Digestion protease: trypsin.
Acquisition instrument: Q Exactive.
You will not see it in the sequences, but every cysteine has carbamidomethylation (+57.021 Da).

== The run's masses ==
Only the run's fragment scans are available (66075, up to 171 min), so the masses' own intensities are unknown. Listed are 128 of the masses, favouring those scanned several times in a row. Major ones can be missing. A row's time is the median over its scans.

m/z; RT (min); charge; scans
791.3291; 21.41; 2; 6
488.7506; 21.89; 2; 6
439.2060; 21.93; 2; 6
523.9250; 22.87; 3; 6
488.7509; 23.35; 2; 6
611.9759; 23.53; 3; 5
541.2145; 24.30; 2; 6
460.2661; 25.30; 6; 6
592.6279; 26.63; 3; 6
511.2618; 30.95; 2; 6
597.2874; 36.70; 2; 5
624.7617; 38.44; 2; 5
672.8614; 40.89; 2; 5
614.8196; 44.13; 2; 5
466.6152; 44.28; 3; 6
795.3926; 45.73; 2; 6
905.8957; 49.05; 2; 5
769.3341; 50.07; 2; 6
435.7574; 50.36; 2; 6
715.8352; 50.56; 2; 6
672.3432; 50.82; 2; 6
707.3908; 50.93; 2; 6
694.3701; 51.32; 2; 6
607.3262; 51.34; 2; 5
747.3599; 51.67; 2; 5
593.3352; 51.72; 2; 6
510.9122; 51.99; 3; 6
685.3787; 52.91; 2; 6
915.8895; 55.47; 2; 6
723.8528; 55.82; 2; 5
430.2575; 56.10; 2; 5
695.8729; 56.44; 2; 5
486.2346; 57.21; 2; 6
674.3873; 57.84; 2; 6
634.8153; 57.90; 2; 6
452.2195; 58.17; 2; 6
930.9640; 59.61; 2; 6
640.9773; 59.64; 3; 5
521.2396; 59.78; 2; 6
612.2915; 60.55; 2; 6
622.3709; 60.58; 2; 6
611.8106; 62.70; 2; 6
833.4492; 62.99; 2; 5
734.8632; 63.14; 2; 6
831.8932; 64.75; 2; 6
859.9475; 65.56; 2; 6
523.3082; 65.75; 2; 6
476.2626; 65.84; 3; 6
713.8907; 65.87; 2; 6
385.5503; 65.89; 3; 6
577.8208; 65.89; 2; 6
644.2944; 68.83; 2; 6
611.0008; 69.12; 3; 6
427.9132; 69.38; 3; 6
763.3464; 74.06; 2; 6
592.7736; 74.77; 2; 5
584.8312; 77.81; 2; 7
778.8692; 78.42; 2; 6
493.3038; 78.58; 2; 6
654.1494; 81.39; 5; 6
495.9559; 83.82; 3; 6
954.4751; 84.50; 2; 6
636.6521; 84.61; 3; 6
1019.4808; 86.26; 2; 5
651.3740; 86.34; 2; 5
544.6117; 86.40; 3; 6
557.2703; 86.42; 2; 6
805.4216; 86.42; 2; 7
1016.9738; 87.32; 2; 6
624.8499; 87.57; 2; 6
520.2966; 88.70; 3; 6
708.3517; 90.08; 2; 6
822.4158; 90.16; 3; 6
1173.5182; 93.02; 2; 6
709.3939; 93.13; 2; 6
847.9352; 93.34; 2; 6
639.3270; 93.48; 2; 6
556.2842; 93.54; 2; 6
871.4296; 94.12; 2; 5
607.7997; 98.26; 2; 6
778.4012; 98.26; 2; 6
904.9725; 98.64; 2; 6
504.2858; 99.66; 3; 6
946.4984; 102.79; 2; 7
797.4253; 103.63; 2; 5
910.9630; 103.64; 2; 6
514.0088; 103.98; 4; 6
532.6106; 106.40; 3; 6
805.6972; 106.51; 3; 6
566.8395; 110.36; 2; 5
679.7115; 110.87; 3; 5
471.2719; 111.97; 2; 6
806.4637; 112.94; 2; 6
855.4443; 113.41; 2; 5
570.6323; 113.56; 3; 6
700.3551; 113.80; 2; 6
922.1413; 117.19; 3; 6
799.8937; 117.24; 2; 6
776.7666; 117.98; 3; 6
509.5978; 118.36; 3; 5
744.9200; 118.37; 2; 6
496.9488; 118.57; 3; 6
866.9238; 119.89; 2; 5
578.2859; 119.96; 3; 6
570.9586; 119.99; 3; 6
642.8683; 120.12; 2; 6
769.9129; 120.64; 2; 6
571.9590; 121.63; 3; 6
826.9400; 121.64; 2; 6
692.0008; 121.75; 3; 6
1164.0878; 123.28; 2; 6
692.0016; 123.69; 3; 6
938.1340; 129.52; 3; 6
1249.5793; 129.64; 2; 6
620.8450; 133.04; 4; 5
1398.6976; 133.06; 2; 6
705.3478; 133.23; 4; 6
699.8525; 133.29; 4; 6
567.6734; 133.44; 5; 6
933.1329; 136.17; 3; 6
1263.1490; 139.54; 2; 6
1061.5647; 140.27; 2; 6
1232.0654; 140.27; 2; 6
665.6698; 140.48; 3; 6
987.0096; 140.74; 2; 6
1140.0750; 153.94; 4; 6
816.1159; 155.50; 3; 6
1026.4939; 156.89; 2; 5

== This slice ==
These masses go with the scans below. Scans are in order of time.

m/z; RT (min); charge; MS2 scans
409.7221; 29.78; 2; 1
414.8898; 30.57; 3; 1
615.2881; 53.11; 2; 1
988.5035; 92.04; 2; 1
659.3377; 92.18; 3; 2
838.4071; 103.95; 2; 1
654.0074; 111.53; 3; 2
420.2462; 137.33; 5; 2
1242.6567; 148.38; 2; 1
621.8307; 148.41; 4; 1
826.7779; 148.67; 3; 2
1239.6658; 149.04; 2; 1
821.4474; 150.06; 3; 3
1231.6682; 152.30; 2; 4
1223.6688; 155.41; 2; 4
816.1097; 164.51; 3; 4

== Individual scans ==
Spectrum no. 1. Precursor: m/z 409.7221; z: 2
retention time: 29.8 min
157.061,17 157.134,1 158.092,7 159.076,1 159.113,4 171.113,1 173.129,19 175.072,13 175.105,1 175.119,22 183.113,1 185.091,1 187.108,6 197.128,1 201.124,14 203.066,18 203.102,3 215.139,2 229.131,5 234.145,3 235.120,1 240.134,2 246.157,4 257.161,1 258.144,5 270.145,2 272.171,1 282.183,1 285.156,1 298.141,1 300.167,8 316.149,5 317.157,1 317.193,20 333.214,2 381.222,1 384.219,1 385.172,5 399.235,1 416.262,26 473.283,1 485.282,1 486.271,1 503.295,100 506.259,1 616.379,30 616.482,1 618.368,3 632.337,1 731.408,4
Ranking: {"SDISVAAR": 0.99}
Fragment annotation: y1-NH3 = 158.092, internal SV-CO = 159.113, internal VA = 171.113, internal IS-CO = 173.129, a2 = 175.072, y1 = 175.119, internal IS-H2O = 183.113, internal SV = 187.108, internal IS = 201.124, b2 = 203.066, y2-NH3 = 229.131, internal SVA-H2O = 240.134, y2 = 246.157, internal SVA = 258.144, b3-H2O = 298.141, y3-NH3 = 300.167, b3 = 316.149, y3 = 317.193, b4-H2O = 385.172, y4-NH3 = 399.235, y4 = 416.262, y5-H2O = 485.282, y5-NH3 = 486.271, y5 = 503.295, y6 = 616.379, y7 = 731.408

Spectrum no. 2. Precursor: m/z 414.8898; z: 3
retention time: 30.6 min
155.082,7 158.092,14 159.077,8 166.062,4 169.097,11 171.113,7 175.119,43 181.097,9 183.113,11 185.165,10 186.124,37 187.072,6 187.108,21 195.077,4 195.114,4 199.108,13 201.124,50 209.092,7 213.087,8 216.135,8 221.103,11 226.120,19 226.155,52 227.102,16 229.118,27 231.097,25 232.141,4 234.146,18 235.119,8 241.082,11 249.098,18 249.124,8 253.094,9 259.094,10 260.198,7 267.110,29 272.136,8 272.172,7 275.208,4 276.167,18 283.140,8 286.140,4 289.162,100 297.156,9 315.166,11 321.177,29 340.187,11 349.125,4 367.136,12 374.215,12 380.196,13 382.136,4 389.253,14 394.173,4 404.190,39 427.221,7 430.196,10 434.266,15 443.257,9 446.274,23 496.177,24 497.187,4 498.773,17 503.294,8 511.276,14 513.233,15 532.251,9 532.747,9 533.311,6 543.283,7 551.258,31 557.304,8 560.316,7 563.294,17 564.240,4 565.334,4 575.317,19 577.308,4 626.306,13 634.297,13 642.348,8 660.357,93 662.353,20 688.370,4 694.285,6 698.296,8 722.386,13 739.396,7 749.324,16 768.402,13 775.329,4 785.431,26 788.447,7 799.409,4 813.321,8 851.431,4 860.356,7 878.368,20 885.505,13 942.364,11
Ranking: unknown

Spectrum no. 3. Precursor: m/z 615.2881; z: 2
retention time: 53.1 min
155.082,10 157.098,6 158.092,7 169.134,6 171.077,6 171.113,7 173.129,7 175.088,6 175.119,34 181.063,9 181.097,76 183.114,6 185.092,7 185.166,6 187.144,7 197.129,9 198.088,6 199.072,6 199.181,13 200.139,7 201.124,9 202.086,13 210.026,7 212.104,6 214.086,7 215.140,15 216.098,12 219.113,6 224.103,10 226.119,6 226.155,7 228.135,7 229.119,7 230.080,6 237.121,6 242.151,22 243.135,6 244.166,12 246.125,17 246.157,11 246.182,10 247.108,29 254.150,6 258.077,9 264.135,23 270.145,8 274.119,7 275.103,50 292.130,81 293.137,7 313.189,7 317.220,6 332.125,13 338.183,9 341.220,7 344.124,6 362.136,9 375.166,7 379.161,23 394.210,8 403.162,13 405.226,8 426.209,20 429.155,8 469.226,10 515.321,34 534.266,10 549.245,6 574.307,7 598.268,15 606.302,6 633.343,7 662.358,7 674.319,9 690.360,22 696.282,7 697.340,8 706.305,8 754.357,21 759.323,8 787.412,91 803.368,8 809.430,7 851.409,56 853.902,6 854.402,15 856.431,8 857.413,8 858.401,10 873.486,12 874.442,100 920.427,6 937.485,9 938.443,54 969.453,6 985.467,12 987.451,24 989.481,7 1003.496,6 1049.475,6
Ranking: {"YQSPGVEFM[+15.9949]R": 0.99}
Fragment annotation: y1-NH3 = 158.092, y1 = 175.119, internal PGV = 254.150, a2 = 264.135, b2-H2O = 274.119, b2-NH3 = 275.103, b2 = 292.130, b3-NH3 = 362.136, b3 = 379.161, y7-CH4SO 2+ = 394.210, y3-CH4SO = 405.226, y7 2+ = 426.209, y3 = 469.226, y4-CH4SO = 534.266, y4 = 598.268, y6-CH4SO = 690.360, y5 = 697.340, y6 = 754.357, y7-CH4SO = 787.412, y7 = 851.409, y8-CH4SO = 874.442, y8-H2O = 920.427, y8 = 938.443, y9-NH3 = 1049.475

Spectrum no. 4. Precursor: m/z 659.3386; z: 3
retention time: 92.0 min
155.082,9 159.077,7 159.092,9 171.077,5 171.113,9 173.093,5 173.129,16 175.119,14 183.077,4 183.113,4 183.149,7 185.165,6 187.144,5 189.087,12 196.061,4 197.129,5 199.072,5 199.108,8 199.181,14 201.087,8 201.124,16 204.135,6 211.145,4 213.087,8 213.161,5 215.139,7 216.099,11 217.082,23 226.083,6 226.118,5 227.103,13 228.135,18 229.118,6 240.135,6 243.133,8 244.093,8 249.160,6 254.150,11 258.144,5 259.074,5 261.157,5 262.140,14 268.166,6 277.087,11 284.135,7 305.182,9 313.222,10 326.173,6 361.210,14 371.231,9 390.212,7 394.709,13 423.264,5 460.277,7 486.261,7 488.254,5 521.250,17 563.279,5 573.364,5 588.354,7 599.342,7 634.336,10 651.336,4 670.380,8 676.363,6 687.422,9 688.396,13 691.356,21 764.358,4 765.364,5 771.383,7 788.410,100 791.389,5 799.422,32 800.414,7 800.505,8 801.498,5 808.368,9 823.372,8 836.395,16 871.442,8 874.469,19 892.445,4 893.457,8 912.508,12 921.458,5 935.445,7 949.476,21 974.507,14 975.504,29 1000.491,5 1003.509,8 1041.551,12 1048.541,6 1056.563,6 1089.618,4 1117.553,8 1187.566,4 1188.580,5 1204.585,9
Ranking: {"KELDIAEVE[+14.0157]M[+15.9949]PGLMNTR": 0.45, "KELDIAE[+14.0157]VEM[+15.9949]PGLMNTR": 0.20, "something else": 0.35}
Fragment annotation for the leading candidate: y1 = 175.119, b2-H2O = 240.135, b2 = 258.144, internal PGL = 268.166, b3 = 371.231, y3 = 390.212, y7 2+ = 394.709, b4 = 486.261, y4 = 521.250, b5 = 599.342, y5 = 634.336, b6 = 670.380, y6 = 691.356, y7-NH3 = 771.383, y7 = 788.410, b7 = 799.422, y8-CH4SO = 871.442, b16-H2O 2+ = 892.445, y8 = 935.445, b9 = 1041.551, b10 = 1188.580

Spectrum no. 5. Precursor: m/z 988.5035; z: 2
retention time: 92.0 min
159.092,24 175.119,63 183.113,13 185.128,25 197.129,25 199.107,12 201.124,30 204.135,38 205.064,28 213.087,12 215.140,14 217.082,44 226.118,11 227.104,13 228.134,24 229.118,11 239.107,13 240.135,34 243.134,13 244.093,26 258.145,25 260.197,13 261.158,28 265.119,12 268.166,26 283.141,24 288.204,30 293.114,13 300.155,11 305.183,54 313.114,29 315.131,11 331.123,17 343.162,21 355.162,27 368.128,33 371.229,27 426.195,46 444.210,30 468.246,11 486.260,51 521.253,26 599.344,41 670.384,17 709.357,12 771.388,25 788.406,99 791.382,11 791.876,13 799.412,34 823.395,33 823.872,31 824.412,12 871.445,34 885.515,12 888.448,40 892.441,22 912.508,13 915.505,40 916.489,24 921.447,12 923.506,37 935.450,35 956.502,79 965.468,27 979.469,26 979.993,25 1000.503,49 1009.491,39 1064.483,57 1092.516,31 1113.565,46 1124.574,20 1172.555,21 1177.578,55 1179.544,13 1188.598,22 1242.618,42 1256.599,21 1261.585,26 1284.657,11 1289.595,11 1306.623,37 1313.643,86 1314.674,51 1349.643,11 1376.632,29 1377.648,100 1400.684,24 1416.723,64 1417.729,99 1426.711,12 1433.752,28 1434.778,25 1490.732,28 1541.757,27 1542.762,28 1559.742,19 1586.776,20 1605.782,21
Ranking: none found

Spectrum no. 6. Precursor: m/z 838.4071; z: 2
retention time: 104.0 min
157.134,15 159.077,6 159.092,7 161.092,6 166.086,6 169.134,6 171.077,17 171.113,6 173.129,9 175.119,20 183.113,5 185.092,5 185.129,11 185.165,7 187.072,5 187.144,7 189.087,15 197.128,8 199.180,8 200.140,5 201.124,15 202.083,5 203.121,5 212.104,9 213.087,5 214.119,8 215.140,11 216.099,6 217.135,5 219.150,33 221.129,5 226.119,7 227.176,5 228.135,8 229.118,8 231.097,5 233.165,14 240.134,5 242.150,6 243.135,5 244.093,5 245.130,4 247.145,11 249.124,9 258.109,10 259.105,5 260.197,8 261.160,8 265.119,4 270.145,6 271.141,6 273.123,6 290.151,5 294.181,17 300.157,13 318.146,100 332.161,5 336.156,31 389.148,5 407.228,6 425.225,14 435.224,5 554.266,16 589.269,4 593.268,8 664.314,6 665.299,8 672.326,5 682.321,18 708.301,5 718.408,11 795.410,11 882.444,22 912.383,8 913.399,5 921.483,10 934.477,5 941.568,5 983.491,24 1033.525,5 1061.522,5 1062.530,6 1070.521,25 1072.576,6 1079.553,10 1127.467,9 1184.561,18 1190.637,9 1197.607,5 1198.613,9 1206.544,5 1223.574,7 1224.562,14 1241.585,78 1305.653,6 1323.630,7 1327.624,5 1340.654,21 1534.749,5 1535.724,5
Ranking: {"STFVGNSTAIQEM[+15.9949]FK": 0.99}
Fragment annotation: a2 = 161.092, b2-H2O = 171.077, b2 = 189.087, internal GNS = 259.105, internal VGN = 271.141, y2 = 294.181, b3-H2O = 318.146, b3 = 336.156, a4 = 407.228, b4 = 435.224, b6-NH3 = 589.269, y7 = 882.444, y8 = 983.491, y9 = 1070.521, y10 = 1184.561, y11-H2O = 1223.574, y11-NH3 = 1224.562, y11 = 1241.585, y12-NH3 = 1323.630, y12 = 1340.654

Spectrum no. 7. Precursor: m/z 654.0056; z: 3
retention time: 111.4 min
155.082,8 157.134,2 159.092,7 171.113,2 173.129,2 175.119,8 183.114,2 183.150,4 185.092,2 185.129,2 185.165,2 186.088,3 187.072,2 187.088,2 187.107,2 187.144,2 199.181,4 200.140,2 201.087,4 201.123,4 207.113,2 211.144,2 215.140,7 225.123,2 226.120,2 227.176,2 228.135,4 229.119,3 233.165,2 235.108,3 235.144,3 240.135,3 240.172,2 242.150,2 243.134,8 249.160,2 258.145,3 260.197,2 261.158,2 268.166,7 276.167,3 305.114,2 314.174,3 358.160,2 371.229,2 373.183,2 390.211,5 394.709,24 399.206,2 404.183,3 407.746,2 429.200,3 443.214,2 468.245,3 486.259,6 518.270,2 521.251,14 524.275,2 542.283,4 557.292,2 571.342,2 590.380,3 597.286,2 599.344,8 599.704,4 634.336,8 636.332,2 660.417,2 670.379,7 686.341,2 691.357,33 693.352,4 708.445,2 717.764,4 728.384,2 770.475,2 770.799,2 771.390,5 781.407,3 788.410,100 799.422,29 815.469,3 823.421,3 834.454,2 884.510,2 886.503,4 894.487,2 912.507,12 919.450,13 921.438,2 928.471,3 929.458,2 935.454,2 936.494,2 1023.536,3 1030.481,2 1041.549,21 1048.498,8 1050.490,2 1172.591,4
Ranking: unidentified

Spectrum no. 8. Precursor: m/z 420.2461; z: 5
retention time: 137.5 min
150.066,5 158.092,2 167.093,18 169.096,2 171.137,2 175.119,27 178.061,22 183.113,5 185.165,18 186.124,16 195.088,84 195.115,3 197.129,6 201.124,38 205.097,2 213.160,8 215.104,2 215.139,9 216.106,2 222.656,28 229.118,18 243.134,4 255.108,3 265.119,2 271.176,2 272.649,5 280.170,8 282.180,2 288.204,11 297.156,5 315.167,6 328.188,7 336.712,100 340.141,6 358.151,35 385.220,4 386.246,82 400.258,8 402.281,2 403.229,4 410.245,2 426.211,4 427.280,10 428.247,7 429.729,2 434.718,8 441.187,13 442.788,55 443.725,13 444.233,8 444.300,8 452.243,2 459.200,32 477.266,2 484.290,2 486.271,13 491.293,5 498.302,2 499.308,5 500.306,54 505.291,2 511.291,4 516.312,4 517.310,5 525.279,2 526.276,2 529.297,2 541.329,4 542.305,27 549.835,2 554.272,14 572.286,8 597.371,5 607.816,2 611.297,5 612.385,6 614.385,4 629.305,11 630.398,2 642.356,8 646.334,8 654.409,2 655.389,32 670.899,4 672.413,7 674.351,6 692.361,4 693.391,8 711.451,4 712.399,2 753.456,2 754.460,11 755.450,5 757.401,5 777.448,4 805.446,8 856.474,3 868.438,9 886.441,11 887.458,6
Ranking: {"GHYTIGKEIVDLVLDRIR": 0.99}
Fragment annotation: y1-NH3 = 158.092, a2 = 167.093, y1 = 175.119, internal IV-CO = 185.165, internal GK = 186.124, b2 = 195.088, internal TI-H2O = 197.129, internal DL-CO = 201.124, internal IV = 213.160, internal VD = 215.104, internal TI = 215.139, y3 2+ = 222.656, internal DL = 229.118, internal EI = 243.134, internal YT = 265.119, y2-NH3 = 271.176, y4 2+ = 280.170, y2 = 288.204, internal GKE-H2O = 297.156, internal GKE = 315.167, internal IVD = 328.188, y5 2+ = 336.712, b3-H2O = 340.141, b3 = 358.151, internal LDR = 385.220, y6 2+ = 386.246, internal TIGK = 400.258, y3-NH3 = 427.280, b8-H2O 2+ = 434.718, b4-H2O = 441.187, y7 2+ = 442.788, b8 2+ = 443.725, b4 = 459.200, internal VLDR = 484.290, y8-H2O 2+ = 491.293, internal LDRI = 498.302, y8 2+ = 500.306, y4-NH3 = 542.305, y9 2+ = 549.835, b5-H2O = 554.272, b5 = 572.286, y10-H2O 2+ = 597.371, b6-H2O = 611.297, b6 = 629.305, y5-H2O = 654.409, y5-NH3 = 655.389, y11 2+ = 670.899, y5 = 672.413, y6-NH3 = 754.460, b7 = 757.401, b8-H2O = 868.438, b8 = 886.441

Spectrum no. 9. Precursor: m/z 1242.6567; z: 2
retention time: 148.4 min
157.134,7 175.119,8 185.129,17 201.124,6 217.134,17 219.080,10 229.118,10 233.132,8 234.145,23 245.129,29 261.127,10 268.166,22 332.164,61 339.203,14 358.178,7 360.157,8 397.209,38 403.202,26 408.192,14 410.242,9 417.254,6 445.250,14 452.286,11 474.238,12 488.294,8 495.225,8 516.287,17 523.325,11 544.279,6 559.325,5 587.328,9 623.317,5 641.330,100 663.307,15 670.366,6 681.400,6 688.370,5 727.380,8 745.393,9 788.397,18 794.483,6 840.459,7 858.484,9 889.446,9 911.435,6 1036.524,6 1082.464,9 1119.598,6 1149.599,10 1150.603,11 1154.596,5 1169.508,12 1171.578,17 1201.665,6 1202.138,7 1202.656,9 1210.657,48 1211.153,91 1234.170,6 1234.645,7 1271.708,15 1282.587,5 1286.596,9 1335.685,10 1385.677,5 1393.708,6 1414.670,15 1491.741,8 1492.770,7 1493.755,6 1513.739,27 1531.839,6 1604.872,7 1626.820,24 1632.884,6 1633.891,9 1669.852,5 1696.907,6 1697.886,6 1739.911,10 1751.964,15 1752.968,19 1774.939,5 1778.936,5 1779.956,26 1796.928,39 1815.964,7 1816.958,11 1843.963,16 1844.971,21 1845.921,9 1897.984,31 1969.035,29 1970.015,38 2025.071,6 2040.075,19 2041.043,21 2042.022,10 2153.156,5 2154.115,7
Ranking: {"IAM[+15.9949]LAATGLIVQDLFTFPFYSK and a sodium ion in place of a proton (+21.982 Da), position not fixed by the fragments": 0.90}
Fragment annotation: a2 = 157.134, b2 = 185.129, internal FP-CO = 217.134, internal AM[+15.9949] = 219.080, internal M[+15.9949]L-CO = 233.132, y2 = 234.145, internal FP = 245.129, internal M[+15.9949]L = 261.127, b3-CH4SO = 268.166, b3 = 332.164, y3 = 397.209, internal AM[+15.9949]LA = 403.202, internal PFY = 408.192, a4 = 417.254, b4 = 445.250, b5-CH4SO = 452.286, a5 = 488.294, internal PFYS = 495.225, b5 = 516.287, b6-CH4SO = 523.325, y4 = 544.279, a6 = 559.325, b6 = 587.328, y5-H2O = 623.317, y5 = 641.330, b7-H2O = 670.366, b7 = 688.370, b8-H2O = 727.380, b8 = 745.393, y6 = 788.397, b9-CH4SO = 794.483, b9-H2O = 840.459, b9 = 858.484, y7 = 889.446, y8 = 1036.524, y9 = 1149.599, y20 2+ = 1150.603, precursor-CH4SO 2+ = 1210.657, precursor-CH4SO 2+ isotope = 1211.153, b13-CH4SO = 1271.708, y10 = 1286.596, b13 = 1335.685, y11 = 1414.670, y12 = 1513.739, y13 = 1626.820, b16 = 1696.907, y14 = 1739.911, y15-H2O = 1778.936, y15 = 1796.928, a17 = 1815.964, a17 isotope = 1816.958, b17 = 1843.963, b17 isotope = 1844.971, y16 = 1897.984, y17 = 1969.035, y18 = 2040.075, y19 = 2153.156

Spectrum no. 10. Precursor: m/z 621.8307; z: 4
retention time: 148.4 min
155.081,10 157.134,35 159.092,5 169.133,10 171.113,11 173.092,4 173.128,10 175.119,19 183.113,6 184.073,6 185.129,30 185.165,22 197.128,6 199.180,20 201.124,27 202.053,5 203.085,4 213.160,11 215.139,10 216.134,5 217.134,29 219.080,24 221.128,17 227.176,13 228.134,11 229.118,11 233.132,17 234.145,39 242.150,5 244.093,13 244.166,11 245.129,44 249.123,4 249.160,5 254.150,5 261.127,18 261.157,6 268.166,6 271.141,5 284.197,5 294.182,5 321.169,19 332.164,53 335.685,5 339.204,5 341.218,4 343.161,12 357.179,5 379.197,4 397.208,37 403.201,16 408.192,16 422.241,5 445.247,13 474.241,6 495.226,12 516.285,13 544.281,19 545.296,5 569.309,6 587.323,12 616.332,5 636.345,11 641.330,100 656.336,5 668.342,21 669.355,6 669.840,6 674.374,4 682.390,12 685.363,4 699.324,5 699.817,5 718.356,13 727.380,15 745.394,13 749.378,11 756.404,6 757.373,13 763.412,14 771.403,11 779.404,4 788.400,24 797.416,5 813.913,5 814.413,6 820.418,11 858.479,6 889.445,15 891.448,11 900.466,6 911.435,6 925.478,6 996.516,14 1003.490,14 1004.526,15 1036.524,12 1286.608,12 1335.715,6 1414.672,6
Same neutral mass as scan 9, in a different charge state and at about the same time. The peaks in common include scan 9's y3, y4, y5, y6, y7, y8, y10 and y11.
Ranking: {"IAM[+15.9949]LAATGLIVQDLFTFPFYSK + a sodium ion in place of a proton (+21.982 Da) (site open)": 0.90}
Fragment annotation: internal AT-H2O = 155.081, a2 = 157.134, internal GL = 171.113, internal AT = 173.092, b2 = 185.129, internal IV-CO = 185.165, internal LI-CO = 199.180, internal IV = 213.160, y2-H2O = 216.134, internal FP-CO = 217.134, internal AM[+15.9949] = 219.080, internal FT-CO = 221.128, internal LI = 227.176, internal VQ = 228.134, internal M[+15.9949]L-CO = 233.132, y2 = 234.145, internal FP = 245.129, internal FT = 249.123, internal M[+15.9949]L = 261.127, b3-CH4SO = 268.166, internal GLI = 284.197, y5 2+ = 321.169, b3 = 332.164, internal IVQ = 341.218, y3-H2O = 379.197, y3 = 397.208, internal AM[+15.9949]LA = 403.201, internal PFY = 408.192, b4 = 445.247, internal PFYS = 495.226, b5 = 516.285, y4 = 544.281, b6-H2O = 569.309, b6 = 587.323, y5 = 641.330, y11-NH3 2+ = 699.324, b8-H2O = 727.380, b8 = 745.394, y12 2+ = 757.373, y6 = 788.400, y13 2+ = 813.913, y13 2+ isotope = 814.413, b9 = 858.479, y7 = 889.445, y8 = 1036.524, y10 = 1286.608, y11 = 1414.672

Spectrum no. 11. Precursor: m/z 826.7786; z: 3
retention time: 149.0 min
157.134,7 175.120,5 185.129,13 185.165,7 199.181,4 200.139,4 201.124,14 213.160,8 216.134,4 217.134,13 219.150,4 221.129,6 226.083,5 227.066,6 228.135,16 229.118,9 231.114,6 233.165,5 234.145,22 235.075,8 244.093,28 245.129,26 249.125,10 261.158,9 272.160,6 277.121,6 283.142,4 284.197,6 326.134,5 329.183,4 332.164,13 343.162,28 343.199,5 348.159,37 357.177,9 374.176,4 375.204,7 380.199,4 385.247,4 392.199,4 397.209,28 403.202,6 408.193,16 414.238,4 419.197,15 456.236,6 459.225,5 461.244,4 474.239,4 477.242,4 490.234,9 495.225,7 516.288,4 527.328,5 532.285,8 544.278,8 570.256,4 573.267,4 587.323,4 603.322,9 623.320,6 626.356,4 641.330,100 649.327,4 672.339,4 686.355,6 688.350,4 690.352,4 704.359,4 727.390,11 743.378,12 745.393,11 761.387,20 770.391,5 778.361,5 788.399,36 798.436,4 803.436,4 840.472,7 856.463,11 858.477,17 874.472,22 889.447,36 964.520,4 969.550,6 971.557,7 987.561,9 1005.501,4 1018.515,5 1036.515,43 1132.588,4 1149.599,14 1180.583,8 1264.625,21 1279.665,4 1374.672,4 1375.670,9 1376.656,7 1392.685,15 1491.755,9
Against scan 10, the neutral mass is about 5.98 Da lighter. Recurring here: scan 10's b2, y2, y3, y4, y5, y6, y7 and y8.
Ranking: {"IAM[+31.9898]LAATGLIVQDLFTFPFYSK": 0.90}
Fragment annotation: a2 = 157.134, b2 = 185.129, internal IV-CO = 185.165, internal VQ-CO = 200.139, internal DL-CO = 201.124, internal IV = 213.160, y2-H2O = 216.134, internal FP-CO = 217.134, internal FT-CO = 221.129, internal VQ = 228.135, internal DL = 229.118, internal FT-H2O = 231.114, internal LF-CO = 233.165, y2 = 234.145, internal AM[+31.9898] = 235.075, internal QD = 244.093, internal FP = 245.129, internal FT = 249.125, internal LF = 261.158, internal TGL = 272.160, internal M[+31.9898]L = 277.121, internal GLI = 284.197, internal VQD = 343.162, internal ATGL = 343.199, b3 = 348.159, internal QDL = 357.177, internal TGLI = 385.247, internal FPF = 392.199, y3 = 397.209, internal PFY = 408.193, internal AM[+31.9898]LA = 419.197, b4 = 461.244, internal PFYS = 495.225, b5 = 532.285, y4 = 544.278, b6 = 603.322, y5-H2O = 623.320, y5 = 641.330, b7-H2O = 686.355, b7 = 704.359, b8-H2O = 743.378, b8 = 761.387, y6-H2O = 770.391, y6 = 788.399, b9-H2O = 856.463, b9 = 874.472, y7 = 889.447, b10-H2O = 969.550, b10 = 987.561, y8 = 1036.515, y9 = 1149.599, y10 = 1264.625, y11-H2O = 1374.672, y11-NH3 = 1375.670, y11 = 1392.685, y12 = 1491.755

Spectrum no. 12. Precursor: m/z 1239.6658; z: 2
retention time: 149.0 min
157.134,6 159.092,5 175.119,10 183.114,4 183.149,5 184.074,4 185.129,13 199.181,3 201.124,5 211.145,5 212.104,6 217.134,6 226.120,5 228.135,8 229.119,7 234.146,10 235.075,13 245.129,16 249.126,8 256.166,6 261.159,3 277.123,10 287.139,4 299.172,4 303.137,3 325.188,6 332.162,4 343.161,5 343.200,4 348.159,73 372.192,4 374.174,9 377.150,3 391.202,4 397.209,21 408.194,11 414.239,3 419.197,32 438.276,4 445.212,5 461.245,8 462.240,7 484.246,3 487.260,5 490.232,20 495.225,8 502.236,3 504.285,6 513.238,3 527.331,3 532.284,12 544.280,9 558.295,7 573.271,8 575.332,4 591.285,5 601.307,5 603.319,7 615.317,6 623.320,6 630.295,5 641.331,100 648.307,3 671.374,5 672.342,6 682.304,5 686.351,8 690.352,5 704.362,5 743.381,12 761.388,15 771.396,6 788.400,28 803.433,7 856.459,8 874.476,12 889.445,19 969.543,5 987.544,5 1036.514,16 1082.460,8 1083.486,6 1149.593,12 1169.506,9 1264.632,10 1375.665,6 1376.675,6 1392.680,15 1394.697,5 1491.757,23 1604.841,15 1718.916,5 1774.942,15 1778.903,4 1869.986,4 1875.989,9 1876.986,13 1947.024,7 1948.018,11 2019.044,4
The same neutral mass as scan 11, at another charge and at about the same time. Shared peaks include that scan's y5, y6, y7, y8, y9, y10, y11 and y12.
Ranking: {"IAM[+31.9898]LAATGLIVQDLFTFPFYSK": 0.90}
Fragment annotation: a2 = 157.134, b2 = 185.129, internal DL-CO = 201.124, internal FP-CO = 217.134, internal VQ = 228.135, internal DL = 229.119, y2 = 234.146, internal AM[+31.9898] = 235.075, internal FP = 245.129, internal FT = 249.126, internal LAA = 256.166, internal LF = 261.159, internal M[+31.9898]L = 277.123, internal VQD = 343.161, internal ATGL = 343.200, b3 = 348.159, y3 = 397.209, internal PFY = 408.194, internal AM[+31.9898]LA = 419.197, b4 = 461.245, internal PFYS = 495.225, a5 = 504.285, b5 = 532.284, y4 = 544.280, b6 = 603.319, y5-H2O = 623.320, y5 = 641.331, b7-H2O = 686.351, b7 = 704.362, b8-H2O = 743.381, b8 = 761.388, y6 = 788.400, b9-H2O = 856.459, b9 = 874.476, y7 = 889.445, b10-H2O = 969.543, b10 = 987.544, y8 = 1036.514, y9 = 1149.593, y10 = 1264.632, y11-NH3 = 1375.665, y11-NH3 isotope = 1376.675, y11 = 1392.680, y12 = 1491.757, y13 = 1604.841, y15 = 1774.942, y16 = 1875.989, y16 isotope = 1876.986, y17 = 1947.024, y17 isotope = 1948.018

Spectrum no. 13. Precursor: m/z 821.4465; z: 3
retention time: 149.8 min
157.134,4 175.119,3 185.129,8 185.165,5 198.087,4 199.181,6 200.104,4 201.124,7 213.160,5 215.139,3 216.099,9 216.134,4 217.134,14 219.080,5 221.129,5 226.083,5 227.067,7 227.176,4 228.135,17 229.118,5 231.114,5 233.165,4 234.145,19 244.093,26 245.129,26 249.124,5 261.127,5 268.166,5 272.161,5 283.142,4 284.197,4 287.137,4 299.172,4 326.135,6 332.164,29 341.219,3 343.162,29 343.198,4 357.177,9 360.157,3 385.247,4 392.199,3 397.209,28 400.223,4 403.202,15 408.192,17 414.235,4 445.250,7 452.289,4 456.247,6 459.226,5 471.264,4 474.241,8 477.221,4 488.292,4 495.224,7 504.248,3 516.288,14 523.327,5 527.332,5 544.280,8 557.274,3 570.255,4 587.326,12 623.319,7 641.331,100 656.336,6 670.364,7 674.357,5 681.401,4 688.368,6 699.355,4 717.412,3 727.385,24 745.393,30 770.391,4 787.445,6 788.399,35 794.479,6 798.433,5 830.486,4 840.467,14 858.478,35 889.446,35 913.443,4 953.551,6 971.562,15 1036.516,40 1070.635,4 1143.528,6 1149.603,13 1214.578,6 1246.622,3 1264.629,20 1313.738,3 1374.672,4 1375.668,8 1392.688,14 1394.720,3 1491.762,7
Relative to scan 10, the neutral mass is about 21.98 Da lighter. The peaks in common include that scan's b9, y2, y3, y4, y5, y6, y7 and y8. Shifted by that mass: that scan's y10 to 1264.629, y11 to 1392.688.
Ranking: {"IAM[+15.9949]LAATGLIVQDLFTFPFYSK": 0.99}
Fragment annotation: a2 = 157.134, b2 = 185.129, internal IV-CO = 185.165, internal LI-CO = 199.181, internal DL-CO = 201.124, internal IV = 213.160, internal QD-CO = 216.099, y2-H2O = 216.134, internal FP-CO = 217.134, internal AM[+15.9949] = 219.080, internal FT-CO = 221.129, internal LI = 227.176, internal VQ = 228.135, internal DL = 229.118, internal FT-H2O = 231.114, y2 = 234.145, internal QD = 244.093, internal FP = 245.129, internal FT = 249.124, internal M[+15.9949]L = 261.127, b3-CH4SO = 268.166, internal TGL = 272.161, internal GLI = 284.197, b3 = 332.164, internal IVQ = 341.219, internal VQD = 343.162, internal ATGL = 343.198, internal QDL = 357.177, internal TGLI = 385.247, internal FPF = 392.199, y3 = 397.209, internal AM[+15.9949]LA = 403.202, internal PFY = 408.192, b4 = 445.250, b5-CH4SO = 452.289, internal IVQD = 456.247, a5 = 488.292, internal PFYS = 495.224, internal QDLF = 504.248, b5 = 516.288, b6-CH4SO = 523.327, y4 = 544.280, b6 = 587.326, y5-H2O = 623.319, y5 = 641.331, b7-H2O = 670.364, b7 = 688.368, b8-H2O = 727.385, b8 = 745.393, y6-H2O = 770.391, y6 = 788.399, b9-CH4SO = 794.479, a9 = 830.486, b9-H2O = 840.467, b9 = 858.478, y7 = 889.446, b10-H2O = 953.551, b10 = 971.562, y8 = 1036.516, b11 = 1070.635, y9 = 1149.603, y10-H2O = 1246.622, y10 = 1264.629, y11-H2O = 1374.672, y11-NH3 = 1375.668, y11 = 1392.688, y12 = 1491.762

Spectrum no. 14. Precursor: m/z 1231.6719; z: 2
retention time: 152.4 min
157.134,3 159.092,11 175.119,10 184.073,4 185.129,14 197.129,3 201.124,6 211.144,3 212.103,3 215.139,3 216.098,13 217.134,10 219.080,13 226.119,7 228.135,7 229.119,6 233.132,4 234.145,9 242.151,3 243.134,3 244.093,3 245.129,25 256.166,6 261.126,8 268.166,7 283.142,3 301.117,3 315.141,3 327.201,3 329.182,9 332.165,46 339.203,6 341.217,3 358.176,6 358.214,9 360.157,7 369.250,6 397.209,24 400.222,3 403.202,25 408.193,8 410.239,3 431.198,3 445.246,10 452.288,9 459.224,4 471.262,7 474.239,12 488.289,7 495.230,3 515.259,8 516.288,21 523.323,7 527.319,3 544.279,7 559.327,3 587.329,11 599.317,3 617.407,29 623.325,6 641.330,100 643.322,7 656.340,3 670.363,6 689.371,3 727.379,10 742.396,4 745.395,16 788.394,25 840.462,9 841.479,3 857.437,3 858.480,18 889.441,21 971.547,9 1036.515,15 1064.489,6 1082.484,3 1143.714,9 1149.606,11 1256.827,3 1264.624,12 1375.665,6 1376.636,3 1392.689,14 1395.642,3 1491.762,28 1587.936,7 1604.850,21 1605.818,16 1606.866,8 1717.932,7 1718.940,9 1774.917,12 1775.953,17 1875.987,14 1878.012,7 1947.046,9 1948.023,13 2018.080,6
The same neutral mass as scan 13, at another charge, but 3 min later. Shared peaks include that scan's y5, y6, y7, y8, y9, y10, y11 and y12.
Ranking: {"IAM[+15.9949]LAATGLIVQDLFTFPFYSK": 0.99}
Fragment annotation: a2 = 157.134, b2 = 185.129, internal DL-CO = 201.124, internal QD-CO = 216.098, internal FP-CO = 217.134, internal AM[+15.9949] = 219.080, internal VQ = 228.135, internal DL = 229.119, internal M[+15.9949]L-CO = 233.132, y2 = 234.145, internal QD = 244.093, internal FP = 245.129, internal LAA = 256.166, internal M[+15.9949]L = 261.126, b3-CH4SO = 268.166, b3 = 332.165, internal IVQ = 341.217, y3 = 397.209, internal AM[+15.9949]LA = 403.202, internal PFY = 408.193, b4 = 445.246, b5-CH4SO = 452.288, a5 = 488.289, b5 = 516.288, b6-CH4SO = 523.323, y4 = 544.279, a6 = 559.327, b6 = 587.329, y5-H2O = 623.325, y5 = 641.330, b7-H2O = 670.363, b8-H2O = 727.379, b8 = 745.395, y6 = 788.394, b9-H2O = 840.462, b9 = 858.480, y7 = 889.441, b10 = 971.547, y8 = 1036.515, y9 = 1149.606, y10 = 1264.624, y11-NH3 = 1375.665, y11 = 1392.689, y12 = 1491.762, y13 = 1604.850, y14 = 1717.932, y14 isotope = 1718.940, y15 = 1774.917, y16 = 1875.987, y17 = 1947.046, y18 = 2018.080

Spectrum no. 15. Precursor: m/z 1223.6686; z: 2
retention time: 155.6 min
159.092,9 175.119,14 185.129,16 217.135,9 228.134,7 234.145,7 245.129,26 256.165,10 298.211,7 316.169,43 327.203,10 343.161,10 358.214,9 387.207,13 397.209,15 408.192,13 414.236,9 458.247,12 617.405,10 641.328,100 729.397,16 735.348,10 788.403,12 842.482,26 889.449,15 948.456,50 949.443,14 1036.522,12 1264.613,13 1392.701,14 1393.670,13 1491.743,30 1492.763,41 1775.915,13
Relative to scan 13, the neutral mass is about 16.00 Da lighter. Shared peaks include scan 13's y3, y5, y6, y7, y8, y10, y11 and y12. Moved by the same mass: scan 13's b3 to 316.169, b8 to 729.397, b9 to 842.482.
Ranking: {"IAMLAATGLIVQDLFTFPFYSK": 0.98}
Fragment annotation: b2 = 185.129, internal FP-CO = 217.135, internal VQ = 228.134, y2 = 234.145, internal FP = 245.129, internal LAA = 256.165, b3 = 316.169, internal VQD = 343.161, internal AMLA = 387.207, y3 = 397.209, internal PFY = 408.192, y5 = 641.328, b8 = 729.397, y6 = 788.403, b9 = 842.482, y7 = 889.449, y8 = 1036.522, y10 = 1264.613, y11 = 1392.701, y12 = 1491.743

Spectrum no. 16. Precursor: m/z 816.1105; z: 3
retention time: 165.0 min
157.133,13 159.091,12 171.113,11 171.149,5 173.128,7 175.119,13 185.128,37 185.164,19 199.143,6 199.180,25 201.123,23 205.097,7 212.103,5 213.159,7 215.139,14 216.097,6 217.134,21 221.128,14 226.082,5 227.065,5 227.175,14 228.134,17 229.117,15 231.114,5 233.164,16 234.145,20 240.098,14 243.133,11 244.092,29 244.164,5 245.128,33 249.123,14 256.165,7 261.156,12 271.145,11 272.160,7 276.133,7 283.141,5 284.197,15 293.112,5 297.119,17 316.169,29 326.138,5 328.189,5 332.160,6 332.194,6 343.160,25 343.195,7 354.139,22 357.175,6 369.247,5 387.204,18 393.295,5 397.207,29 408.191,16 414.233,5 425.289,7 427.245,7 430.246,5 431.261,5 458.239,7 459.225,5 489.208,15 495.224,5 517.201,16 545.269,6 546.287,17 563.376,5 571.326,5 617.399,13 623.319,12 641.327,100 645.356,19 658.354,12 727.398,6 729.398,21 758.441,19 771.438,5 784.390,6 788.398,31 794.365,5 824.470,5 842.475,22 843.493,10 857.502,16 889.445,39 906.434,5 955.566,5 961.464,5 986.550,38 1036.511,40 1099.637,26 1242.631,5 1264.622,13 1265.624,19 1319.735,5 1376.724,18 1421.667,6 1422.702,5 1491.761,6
Same neutral mass as scan 15, at another charge, but 9 min later. Recurring here: that scan's y2, y3, y5, y6, y7, y8, y10 and y12.
Ranking: {"IAMLAATGLIVQDLFTFPFYSK": 0.99}
Fragment annotation: a2 = 157.133, b2 = 185.128, y2 = 234.145, internal LAA = 256.165, internal TGL = 272.160, internal GLI = 284.197, b3 = 316.169, internal VQD = 343.160, internal ATGL = 343.195, internal QDL = 357.175, internal AMLA = 387.204, y3 = 397.207, internal PFY = 408.191, internal PFYS = 495.224, b6 = 571.326, y5-H2O = 623.319, y5 = 641.327, b8 = 729.398, y6 = 788.398, b9-H2O = 824.470, b9 = 842.475, y7 = 889.445, b10 = 955.566, y8 = 1036.511, y10 = 1264.622, y10 isotope = 1265.624, y12 = 1491.761

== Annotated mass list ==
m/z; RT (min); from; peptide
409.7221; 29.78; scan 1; SDISVAAR
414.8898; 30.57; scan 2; unknown
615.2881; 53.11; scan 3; YQSPGVEFM[+15.9949]R
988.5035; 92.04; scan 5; unknown
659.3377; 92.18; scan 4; KELDIAEVE[+14.0157]M[+15.9949]PGLMNTR (only a guess)
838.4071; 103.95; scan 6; STFVGNSTAIQEM[+15.9949]FK
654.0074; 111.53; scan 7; unknown
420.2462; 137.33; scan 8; GHYTIGKEIVDLVLDRIR
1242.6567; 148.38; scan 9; IAM[+15.9949]LAATGLIVQDLFTFPFYSK, carrying a sodium ion in place of a proton (+21.982 Da) at an undetermined site
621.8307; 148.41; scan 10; IAM[+15.9949]LAATGLIVQDLFTFPFYSK, carrying a sodium ion in place of a proton (+21.982 Da) at an undetermined site
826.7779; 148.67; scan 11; IAM[+31.9898]LAATGLIVQDLFTFPFYSK
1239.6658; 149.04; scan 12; IAM[+31.9898]LAATGLIVQDLFTFPFYSK
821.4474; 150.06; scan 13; IAM[+15.9949]LAATGLIVQDLFTFPFYSK
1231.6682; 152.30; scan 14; IAM[+15.9949]LAATGLIVQDLFTFPFYSK
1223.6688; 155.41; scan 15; IAMLAATGLIVQDLFTFPFYSK
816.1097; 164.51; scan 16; IAMLAATGLIVQDLFTFPFYSK